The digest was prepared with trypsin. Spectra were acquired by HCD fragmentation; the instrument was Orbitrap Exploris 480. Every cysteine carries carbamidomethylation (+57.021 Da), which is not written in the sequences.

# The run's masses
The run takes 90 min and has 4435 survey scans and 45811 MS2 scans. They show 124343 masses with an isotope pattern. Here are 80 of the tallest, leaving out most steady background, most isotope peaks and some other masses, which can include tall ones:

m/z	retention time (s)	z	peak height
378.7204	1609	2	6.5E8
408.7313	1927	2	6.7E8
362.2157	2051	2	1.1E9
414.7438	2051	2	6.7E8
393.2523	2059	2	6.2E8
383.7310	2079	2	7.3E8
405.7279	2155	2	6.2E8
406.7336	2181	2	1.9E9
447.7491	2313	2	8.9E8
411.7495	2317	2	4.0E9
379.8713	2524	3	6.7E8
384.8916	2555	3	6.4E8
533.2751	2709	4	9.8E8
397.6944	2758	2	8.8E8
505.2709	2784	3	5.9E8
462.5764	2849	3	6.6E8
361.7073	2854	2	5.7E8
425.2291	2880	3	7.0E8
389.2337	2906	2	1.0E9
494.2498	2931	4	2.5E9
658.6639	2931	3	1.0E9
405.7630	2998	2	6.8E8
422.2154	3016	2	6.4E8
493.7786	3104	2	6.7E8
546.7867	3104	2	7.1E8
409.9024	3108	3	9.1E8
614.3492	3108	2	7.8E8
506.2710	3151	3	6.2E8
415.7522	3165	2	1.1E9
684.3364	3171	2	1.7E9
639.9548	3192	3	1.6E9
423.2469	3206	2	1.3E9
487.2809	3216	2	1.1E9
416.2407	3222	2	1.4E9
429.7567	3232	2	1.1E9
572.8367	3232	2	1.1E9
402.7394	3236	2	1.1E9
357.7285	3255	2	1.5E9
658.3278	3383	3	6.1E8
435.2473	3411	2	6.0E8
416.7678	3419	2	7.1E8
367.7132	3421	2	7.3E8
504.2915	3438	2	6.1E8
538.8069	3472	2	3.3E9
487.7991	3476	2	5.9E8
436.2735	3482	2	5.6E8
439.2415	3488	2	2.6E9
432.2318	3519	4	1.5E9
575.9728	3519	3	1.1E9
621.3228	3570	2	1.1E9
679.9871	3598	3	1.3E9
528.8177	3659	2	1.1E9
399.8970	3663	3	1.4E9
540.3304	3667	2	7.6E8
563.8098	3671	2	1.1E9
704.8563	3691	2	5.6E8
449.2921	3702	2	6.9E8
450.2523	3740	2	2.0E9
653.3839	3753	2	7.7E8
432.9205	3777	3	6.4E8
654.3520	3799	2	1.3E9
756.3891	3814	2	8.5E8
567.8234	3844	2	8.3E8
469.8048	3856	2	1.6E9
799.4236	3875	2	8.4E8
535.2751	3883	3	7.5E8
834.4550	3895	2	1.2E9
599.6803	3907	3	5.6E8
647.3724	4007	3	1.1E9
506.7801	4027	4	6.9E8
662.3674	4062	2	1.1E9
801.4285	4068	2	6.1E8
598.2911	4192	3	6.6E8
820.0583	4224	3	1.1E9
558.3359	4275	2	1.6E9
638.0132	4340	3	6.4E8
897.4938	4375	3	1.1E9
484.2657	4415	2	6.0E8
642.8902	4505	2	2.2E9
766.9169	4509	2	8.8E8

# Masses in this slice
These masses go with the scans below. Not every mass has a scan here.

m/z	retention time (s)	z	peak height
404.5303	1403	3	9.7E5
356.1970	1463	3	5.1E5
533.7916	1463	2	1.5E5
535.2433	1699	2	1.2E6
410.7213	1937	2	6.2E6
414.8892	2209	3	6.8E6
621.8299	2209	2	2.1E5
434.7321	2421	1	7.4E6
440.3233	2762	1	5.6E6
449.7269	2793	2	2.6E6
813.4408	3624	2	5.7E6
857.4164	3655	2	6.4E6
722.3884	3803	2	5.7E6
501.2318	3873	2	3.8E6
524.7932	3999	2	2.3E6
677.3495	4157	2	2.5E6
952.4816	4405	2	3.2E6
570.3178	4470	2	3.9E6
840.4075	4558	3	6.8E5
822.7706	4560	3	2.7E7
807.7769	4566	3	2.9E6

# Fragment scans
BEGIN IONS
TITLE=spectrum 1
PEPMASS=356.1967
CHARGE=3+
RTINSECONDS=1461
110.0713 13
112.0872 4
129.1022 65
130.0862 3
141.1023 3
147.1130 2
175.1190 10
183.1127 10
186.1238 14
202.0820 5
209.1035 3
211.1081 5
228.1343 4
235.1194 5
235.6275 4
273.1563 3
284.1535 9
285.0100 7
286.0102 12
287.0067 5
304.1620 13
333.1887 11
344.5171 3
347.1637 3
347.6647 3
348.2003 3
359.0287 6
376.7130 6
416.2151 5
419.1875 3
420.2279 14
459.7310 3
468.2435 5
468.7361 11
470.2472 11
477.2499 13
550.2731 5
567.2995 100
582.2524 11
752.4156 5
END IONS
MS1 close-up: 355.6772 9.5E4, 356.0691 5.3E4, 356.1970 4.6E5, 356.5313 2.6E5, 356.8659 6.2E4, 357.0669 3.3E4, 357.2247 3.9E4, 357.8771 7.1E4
Candidate: LNSGKPHGTR
Confidence: near certain, 99%
Marked peaks: 175.1190: y1, 333.1887: y3, 470.2472: y4, 235.6275: y4 2+, 567.2995: y5, 284.1535: y5 2+, 348.2003: y6 2+, 752.4156: y7, 376.7130: y7 2+, 420.2279: y8 2+, 477.2499: y9 2+, 228.1343: b2, 550.2731: y5-NH3, 468.2435: y9-H2O 2+, 468.7361: y9-NH3 2+, 211.1081: b2-NH3, 186.1238: internal GK, 202.0820: internal NS, 235.1194: internal PH, 273.1563: internal SGK, 110.0713: immonium H, 112.0872: immonium R-NH3

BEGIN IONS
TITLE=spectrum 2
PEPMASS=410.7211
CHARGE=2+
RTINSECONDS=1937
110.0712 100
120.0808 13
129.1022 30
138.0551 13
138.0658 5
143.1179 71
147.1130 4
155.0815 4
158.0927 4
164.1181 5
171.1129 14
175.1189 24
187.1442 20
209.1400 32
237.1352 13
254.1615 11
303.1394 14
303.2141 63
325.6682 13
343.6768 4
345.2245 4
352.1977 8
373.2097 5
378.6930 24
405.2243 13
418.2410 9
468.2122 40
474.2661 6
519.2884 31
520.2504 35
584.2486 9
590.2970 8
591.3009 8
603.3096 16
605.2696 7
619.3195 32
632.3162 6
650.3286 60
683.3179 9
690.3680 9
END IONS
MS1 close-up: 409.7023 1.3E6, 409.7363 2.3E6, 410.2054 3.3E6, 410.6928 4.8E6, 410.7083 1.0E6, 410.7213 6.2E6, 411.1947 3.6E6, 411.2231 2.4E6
Candidate: GLMTDKR
Confidence: near certain, 98%
Marked peaks: 175.1189: y1, 303.2141: y2, 418.2410: y3, 519.2884: y4, 650.3286: y5, 325.6682: y5 2+, 171.1129: b2, 158.0927: y1-NH3, 632.3162: y5-H2O, 143.1179: a2

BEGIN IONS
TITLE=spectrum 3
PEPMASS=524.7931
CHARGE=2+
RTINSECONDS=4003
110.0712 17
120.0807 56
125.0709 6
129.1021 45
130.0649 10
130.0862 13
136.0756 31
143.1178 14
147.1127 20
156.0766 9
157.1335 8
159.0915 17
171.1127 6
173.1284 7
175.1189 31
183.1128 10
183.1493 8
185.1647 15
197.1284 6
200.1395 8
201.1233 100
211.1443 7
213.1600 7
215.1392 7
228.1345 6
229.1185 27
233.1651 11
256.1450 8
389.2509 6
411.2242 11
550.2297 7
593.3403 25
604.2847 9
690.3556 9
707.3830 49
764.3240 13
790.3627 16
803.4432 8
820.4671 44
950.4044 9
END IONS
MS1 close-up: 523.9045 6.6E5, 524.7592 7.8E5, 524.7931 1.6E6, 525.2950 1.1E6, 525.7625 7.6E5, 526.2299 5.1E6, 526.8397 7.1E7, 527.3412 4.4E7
Candidate: DILNGFTLR
Confidence: near certain, 99%
Marked peaks: 175.1189: y1, 389.2509: y3, 593.3403: y5, 707.3830: y6, 820.4671: y7, 229.1185: b2, 690.3556: y6-NH3, 803.4432: y7-NH3, 201.1233: a2, 197.1284: internal TL-H2O, 200.1395: internal LN-CO, 215.1392: internal TL, 228.1345: internal LN, 120.0807: immonium F

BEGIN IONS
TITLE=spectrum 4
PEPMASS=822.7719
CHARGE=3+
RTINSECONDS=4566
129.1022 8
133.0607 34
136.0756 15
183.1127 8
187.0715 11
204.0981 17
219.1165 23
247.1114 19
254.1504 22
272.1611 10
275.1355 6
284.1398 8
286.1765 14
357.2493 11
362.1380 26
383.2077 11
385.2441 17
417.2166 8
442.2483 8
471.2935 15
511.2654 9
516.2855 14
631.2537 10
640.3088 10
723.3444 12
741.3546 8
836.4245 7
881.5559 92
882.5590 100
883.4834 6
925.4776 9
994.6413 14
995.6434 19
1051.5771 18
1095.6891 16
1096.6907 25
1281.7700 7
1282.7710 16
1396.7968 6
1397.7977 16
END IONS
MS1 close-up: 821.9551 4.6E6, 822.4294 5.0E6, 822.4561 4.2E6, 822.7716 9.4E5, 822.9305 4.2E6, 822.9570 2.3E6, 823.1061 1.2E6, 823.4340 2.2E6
Candidate: GVQPLLDAVVEYMPAPTDVPNIK
Confidence: toss-up, 60%
Could also be: anything else (toss-up, 40%)
Marked peaks: 471.2935: y4, 883.4834: y8, 442.2483: y8 2+, 1051.5771: y10, 129.1022: a2, 136.0756: immonium Y
Further peaks fit a co-eluting peptide: M[+15.9949]VDWTIPGVAVILGR/2 at m/z 821.95, with 247.1114: b2, 362.1380: b3, 881.5559: y9, 994.6413: y10, 1095.6891: y11, 1281.7700: y12, 1396.7968: y13

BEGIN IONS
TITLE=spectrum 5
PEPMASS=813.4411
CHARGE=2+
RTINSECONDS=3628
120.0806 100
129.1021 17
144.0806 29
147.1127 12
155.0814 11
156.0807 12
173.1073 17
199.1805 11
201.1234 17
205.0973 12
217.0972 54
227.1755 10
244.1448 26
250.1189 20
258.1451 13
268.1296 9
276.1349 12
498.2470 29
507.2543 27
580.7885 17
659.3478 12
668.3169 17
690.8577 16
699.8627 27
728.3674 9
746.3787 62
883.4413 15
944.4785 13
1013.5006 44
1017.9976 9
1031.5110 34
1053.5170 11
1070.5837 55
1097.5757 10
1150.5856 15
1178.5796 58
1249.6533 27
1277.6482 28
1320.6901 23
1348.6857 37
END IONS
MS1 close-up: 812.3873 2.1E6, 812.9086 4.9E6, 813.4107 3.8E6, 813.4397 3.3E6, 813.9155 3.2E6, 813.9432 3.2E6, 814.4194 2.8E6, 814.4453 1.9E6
Candidate: LLEEAPSSALTPELR
Confidence: toss-up, 60%
Could also be: anything else (toss-up, 40%)
Marked peaks: 1070.5837: y10, 227.1755: b2, 1320.6901: b13-H2O, 199.1805: a2

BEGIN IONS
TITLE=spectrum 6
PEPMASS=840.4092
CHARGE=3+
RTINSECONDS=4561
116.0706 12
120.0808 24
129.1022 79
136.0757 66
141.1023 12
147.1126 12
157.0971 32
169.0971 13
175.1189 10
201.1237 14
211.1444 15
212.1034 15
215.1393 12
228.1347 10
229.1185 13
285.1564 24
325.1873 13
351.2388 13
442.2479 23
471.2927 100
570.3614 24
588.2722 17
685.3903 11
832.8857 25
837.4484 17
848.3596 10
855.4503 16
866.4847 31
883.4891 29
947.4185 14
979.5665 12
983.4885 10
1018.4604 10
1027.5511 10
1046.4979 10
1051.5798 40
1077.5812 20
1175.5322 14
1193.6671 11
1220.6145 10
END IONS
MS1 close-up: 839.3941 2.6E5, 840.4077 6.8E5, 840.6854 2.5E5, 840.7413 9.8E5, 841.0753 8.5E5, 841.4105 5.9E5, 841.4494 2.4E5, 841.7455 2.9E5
Candidate: GVQPLLDAVVEYMPAPTDVPNIK with an iron(III) ion in place of three protons (+52.911 Da) (unlocalised)
Confidence: toss-up, 40%
Could also be: anything else (toss-up, 60%)
Marked peaks: 147.1126: y1, 471.2927: y4, 570.3614: y5, 685.3903: y6, 883.4891: y8, 442.2479: y8 2+, 1051.5798: y10, 157.0971: b2, 285.1564: b3, 947.4185: y17-H2O 2+, 129.1022: a2, 141.1023: internal PA-CO, 169.0971: internal PA, 201.1237: internal VE-CO, 211.1444: internal PL, 212.1034: internal PN, 228.1347: internal VQ, 229.1185: internal VE, 325.1873: internal VQP, 136.0757: immonium Y

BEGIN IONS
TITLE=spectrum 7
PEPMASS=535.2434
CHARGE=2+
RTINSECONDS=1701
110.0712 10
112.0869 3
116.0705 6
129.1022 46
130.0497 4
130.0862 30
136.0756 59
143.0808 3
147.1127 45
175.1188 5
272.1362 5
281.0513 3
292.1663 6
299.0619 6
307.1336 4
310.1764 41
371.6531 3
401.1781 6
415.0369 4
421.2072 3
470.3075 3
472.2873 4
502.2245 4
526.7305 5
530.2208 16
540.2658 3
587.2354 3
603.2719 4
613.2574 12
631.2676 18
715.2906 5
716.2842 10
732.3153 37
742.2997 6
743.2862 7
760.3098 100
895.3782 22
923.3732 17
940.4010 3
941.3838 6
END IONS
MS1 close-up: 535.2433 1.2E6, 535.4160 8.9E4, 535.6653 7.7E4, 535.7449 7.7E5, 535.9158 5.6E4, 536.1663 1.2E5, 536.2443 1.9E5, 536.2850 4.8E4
Candidate: RDEETEYK
Confidence: near certain, 99%
Marked peaks: 147.1127: y1, 310.1764: y2, 540.2658: y4, 272.1362: b2, 401.1781: b3, 530.2208: b4, 631.2676: b5, 760.3098: b6, 923.3732: b7, 129.1022: y1-H2O, 130.0862: y1-NH3, 292.1663: y2-H2O, 421.2072: y3-H2O, 613.2574: b5-H2O, 307.1336: b5-H2O 2+, 742.2997: b6-H2O, 743.2862: b6-NH3, 371.6531: b6-H2O 2+, 502.2245: a4, 603.2719: a5, 732.3153: a6, 895.3782: a7, 526.7305: p-NH3 2+, 112.0869: immonium R-NH3, 136.0756: immonium Y

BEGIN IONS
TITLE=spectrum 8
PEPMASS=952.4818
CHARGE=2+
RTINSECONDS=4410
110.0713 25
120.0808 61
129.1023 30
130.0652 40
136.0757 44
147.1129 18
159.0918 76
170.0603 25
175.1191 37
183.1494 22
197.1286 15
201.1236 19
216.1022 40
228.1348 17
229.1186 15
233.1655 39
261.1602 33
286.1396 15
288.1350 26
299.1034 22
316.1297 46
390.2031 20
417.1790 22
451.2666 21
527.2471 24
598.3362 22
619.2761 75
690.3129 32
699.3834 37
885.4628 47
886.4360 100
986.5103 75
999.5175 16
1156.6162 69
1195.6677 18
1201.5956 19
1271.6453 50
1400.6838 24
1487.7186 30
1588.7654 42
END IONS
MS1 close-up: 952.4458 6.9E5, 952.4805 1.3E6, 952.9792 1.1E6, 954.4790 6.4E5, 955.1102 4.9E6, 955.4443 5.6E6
Candidate: FLEVDVAMIPVAPMDEK
Confidence: near certain, 99%
Marked peaks: 147.1129: y1, 619.2761: y5, 690.3129: y6, 886.4360: y8, 999.5175: y9, 1201.5956: y11, 261.1602: b2, 390.2031: b3, 129.1023: y1-H2O, 233.1655: a2, 286.1396: internal DVA, 417.1790: internal DVAM, 120.0808: immonium F

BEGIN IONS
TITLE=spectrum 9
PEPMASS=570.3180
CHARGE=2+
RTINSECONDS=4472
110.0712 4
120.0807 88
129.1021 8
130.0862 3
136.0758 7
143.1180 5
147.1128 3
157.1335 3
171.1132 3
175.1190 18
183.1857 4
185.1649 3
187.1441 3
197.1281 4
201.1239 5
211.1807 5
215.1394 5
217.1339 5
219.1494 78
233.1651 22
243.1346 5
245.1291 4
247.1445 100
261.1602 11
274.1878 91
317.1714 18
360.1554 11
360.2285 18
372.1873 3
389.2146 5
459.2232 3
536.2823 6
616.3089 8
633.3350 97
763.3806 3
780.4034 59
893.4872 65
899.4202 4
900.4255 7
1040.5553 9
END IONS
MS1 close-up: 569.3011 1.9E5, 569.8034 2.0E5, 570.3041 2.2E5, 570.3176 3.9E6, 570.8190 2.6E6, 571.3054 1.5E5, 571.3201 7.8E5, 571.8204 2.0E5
Candidate: VFLFPFDVR
Confidence: near certain, 99%
Marked peaks: 175.1190: y1, 274.1878: y2, 389.2146: y3, 536.2823: y4, 633.3350: y5, 317.1714: y5 2+, 780.4034: y6, 893.4872: y7, 1040.5553: y8, 247.1445: b2, 360.2285: b3, 372.1873: y3-NH3, 616.3089: y5-NH3, 763.3806: y6-NH3, 219.1494: a2, 217.1339: internal FP-CO, 233.1651: internal FL-CO, 245.1291: internal FP, 261.1602: internal FL, 360.1554: internal PFD, 459.2232: internal PFDV, 120.0807: immonium F

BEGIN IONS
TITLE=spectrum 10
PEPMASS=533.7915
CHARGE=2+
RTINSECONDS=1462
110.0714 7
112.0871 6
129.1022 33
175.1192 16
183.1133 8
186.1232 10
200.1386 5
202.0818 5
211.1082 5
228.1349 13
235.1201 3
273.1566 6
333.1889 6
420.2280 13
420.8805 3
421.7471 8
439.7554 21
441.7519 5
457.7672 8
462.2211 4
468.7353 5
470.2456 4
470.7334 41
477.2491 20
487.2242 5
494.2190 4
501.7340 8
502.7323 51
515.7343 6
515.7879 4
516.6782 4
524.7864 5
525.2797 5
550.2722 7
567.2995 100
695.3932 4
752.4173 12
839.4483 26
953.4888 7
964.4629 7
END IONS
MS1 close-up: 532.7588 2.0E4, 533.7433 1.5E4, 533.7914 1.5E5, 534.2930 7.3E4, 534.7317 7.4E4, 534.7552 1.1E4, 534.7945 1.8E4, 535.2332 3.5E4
The same neutral mass as scan 1, in a different charge state and at about the same time. Recurring here: that scan's b2, y1, y3, y4, y5, y7, y8 2+ and y9 2+.
Candidate: LNSGKPHGTR
Confidence: near certain, 99%
Marked peaks: 175.1192: y1, 333.1889: y3, 470.2456: y4, 567.2995: y5, 695.3932: y6, 752.4173: y7, 839.4483: y8, 420.2280: y8 2+, 953.4888: y9, 477.2491: y9 2+, 228.1349: b2, 550.2722: y5-NH3, 468.7353: y9-NH3 2+, 211.1082: b2-NH3, 200.1386: a2, 524.7864: p-H2O 2+, 525.2797: p-NH3 2+, 186.1232: internal GK, 202.0818: internal NS, 235.1201: internal PH, 273.1566: internal SGK, 110.0714: immonium H, 112.0871: immonium R-NH3

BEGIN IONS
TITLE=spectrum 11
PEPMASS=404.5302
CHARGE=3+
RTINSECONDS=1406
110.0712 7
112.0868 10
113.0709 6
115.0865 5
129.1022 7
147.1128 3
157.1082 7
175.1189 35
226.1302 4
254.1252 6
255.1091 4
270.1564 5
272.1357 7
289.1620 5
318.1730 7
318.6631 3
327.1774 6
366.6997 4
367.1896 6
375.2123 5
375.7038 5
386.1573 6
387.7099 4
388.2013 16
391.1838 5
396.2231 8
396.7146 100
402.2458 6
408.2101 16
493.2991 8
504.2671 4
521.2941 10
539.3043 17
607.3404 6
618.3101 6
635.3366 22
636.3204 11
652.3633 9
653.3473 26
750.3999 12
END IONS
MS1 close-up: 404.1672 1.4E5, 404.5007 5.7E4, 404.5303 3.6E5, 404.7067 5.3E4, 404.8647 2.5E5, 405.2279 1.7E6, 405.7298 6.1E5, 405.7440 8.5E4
Candidate: EEGQVNDHKR
Confidence: toss-up, 60%
Could also be: anything else (toss-up, 40%)
Marked peaks: 175.1189: y1, 157.1082: y1-H2O, 750.3999: y6-H2O, 375.7038: y6-H2O 2+, 110.0712: immonium H, 112.0868: immonium R-NH3

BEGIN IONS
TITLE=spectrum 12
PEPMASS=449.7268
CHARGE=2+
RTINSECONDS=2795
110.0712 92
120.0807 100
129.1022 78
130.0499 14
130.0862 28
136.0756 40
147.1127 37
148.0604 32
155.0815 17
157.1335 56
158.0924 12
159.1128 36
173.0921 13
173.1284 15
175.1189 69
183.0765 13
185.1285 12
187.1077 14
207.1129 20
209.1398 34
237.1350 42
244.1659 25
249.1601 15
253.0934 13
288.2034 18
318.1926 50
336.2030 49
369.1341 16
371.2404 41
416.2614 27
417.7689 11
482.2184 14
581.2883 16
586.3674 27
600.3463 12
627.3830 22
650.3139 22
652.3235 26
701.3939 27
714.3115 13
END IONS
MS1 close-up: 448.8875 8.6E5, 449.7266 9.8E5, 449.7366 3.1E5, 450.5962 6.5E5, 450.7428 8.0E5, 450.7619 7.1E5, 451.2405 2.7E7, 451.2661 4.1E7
Candidate: none found

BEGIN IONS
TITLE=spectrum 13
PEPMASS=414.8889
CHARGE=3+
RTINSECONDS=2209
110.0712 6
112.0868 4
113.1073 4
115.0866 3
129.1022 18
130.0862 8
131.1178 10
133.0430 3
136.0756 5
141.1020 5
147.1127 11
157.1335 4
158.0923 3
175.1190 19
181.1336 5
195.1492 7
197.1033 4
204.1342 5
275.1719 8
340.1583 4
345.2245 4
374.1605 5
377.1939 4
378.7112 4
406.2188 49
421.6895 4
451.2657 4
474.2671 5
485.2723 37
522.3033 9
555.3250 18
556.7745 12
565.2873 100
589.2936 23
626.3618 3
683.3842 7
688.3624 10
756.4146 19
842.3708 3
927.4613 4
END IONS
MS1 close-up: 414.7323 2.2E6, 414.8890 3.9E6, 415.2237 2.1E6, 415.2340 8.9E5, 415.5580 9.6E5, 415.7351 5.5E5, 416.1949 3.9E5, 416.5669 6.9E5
Candidate: LCGRPHAYIR
Confidence: very likely, 95%
Marked peaks: 175.1190: y1, 451.2657: y3, 522.3033: y4, 756.4146: y6, 378.7112: y6 2+, 485.2723: y8 2+, 565.2873: y9 2+, 377.1939: y9 3+, 158.0923: y1-NH3, 556.7745: y9-NH3 2+, 374.1605: internal CGR, 110.0712: immonium H, 112.0868: immonium R-NH3, 133.0430: immonium C(cam), 136.0756: immonium Y
Further peaks fit a co-eluting peptide: RLGIDAGK/2 at m/z 415.25, with 147.1127: y1, 204.1342: y2, 275.1719: y3, 555.3250: b5, 626.3618: b6, 683.3842: b7

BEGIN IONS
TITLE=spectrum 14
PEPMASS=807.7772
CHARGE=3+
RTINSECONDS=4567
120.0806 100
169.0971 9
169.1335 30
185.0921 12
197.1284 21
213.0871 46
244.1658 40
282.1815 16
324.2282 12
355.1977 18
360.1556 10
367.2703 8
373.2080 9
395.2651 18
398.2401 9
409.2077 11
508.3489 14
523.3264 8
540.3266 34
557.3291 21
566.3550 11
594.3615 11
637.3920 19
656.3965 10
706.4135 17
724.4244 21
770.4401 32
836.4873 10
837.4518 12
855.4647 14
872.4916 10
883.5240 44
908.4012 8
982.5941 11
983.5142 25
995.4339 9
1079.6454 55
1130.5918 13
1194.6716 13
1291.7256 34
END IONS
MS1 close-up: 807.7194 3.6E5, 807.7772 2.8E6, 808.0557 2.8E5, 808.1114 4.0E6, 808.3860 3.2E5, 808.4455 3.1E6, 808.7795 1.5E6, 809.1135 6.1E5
Candidate: APIILESMQFPDPVINVAIEPK
Confidence: near certain, 98%
Marked peaks: 244.1658: y2, 373.2080: y3, 557.3291: y5, 656.3965: y6, 770.4401: y7, 883.5240: y8, 982.5941: y9, 1079.6454: y10, 540.3266: y10 2+, 1194.6716: y11, 1291.7256: y12, 169.0971: b2, 282.1815: b3, 395.2651: b4, 508.3489: b5, 637.3920: b6, 724.4244: b7, 855.4647: b8, 983.5142: b9, 1130.5918: b10, 355.1977: y3-H2O, 706.4135: b7-H2O, 837.4518: b8-H2O, 367.2703: a4, 169.1335: internal PV-CO, 185.0921: internal PD-CO, 197.1284: internal PV, 213.0871: internal PD, 324.2282: internal PII, 360.1556: internal FPD, 398.2401: internal INVA, 409.2077: internal PDPV, 523.3264: internal PVINV, 566.3550: internal PIILE, 594.3615: internal PVINVA, 120.0806: immonium F

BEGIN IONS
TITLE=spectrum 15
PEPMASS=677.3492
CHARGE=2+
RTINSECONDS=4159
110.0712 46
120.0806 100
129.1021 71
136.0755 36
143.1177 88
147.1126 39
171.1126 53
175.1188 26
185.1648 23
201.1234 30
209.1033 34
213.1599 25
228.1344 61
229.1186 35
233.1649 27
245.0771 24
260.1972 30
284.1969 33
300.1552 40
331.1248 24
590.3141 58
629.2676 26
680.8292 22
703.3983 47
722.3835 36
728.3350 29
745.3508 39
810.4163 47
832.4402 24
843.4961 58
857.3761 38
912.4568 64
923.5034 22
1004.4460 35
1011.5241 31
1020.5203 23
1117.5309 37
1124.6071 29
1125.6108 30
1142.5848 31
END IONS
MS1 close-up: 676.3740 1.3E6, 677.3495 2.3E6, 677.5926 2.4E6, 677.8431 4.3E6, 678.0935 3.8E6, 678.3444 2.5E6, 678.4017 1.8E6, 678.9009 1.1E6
Candidate: GIEMIYQQLMK
Confidence: near certain, 98%
Marked peaks: 147.1126: y1, 810.4163: y6, 923.5034: y7, 171.1126: b2, 300.1552: b3, 129.1021: y1-H2O, 143.1177: a2, 136.0755: immonium Y
Further peaks fit a co-eluting peptide: HAESFGVEFLKDEVVSTELSQDLK/4 at m/z 677.59, with 209.1033: b2, 260.1972: y2, 590.3141: y5, 629.2676: b6, 703.3983: y6, 728.3350: b7, 832.4402: y7, 857.3761: b8, 1004.4460: b9, 1020.5203: y9, 1117.5309: b10

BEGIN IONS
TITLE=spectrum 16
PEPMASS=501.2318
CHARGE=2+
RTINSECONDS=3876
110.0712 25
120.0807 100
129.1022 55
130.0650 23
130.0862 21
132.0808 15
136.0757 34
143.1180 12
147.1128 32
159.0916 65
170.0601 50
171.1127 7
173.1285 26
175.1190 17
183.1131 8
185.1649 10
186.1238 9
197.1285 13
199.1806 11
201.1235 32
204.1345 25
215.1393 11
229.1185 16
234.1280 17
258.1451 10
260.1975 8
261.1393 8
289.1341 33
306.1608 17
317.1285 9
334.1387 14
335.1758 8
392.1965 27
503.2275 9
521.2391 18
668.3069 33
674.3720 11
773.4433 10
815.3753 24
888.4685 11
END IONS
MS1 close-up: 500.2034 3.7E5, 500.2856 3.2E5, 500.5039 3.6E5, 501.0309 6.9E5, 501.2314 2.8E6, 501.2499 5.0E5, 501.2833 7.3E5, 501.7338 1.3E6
Candidate: WFFEGMGK
Confidence: near certain, 99%
Marked peaks: 147.1128: y1, 204.1345: y2, 335.1758: y3, 392.1965: y4, 521.2391: y5, 668.3069: y6, 815.3753: y7, 129.1022: y1-H2O, 130.0862: y1-NH3, 186.1238: y2-H2O, 503.2275: y5-H2O, 306.1608: a2, 334.1387: internal FEG, 120.0807: immonium F, 159.0916: immonium W

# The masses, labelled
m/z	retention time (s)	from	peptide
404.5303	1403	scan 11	EEGQVNDHKR (uncertain)
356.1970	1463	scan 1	LNSGKPHGTR
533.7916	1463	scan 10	LNSGKPHGTR
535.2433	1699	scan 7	RDEETEYK
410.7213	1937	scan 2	GLMTDKR
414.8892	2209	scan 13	LCGRPHAYIR
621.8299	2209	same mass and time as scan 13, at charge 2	LCGRPHAYIR
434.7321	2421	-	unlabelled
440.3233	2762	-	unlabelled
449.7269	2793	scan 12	unlabelled
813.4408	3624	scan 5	LLEEAPSSALTPELR (uncertain)
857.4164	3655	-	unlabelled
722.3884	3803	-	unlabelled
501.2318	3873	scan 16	WFFEGMGK
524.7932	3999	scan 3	DILNGFTLR
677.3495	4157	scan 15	GIEMIYQQLMK
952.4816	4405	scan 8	FLEVDVAMIPVAPMDEK
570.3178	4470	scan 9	VFLFPFDVR
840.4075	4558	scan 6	GVQPLLDAVVEYMPAPTDVPNIK with an iron(III) ion in place of three protons (+52.911 Da) (unlocalised) (only a guess)
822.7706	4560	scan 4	GVQPLLDAVVEYMPAPTDVPNIK (uncertain)
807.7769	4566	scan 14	APIILESMQFPDPVINVAIEPK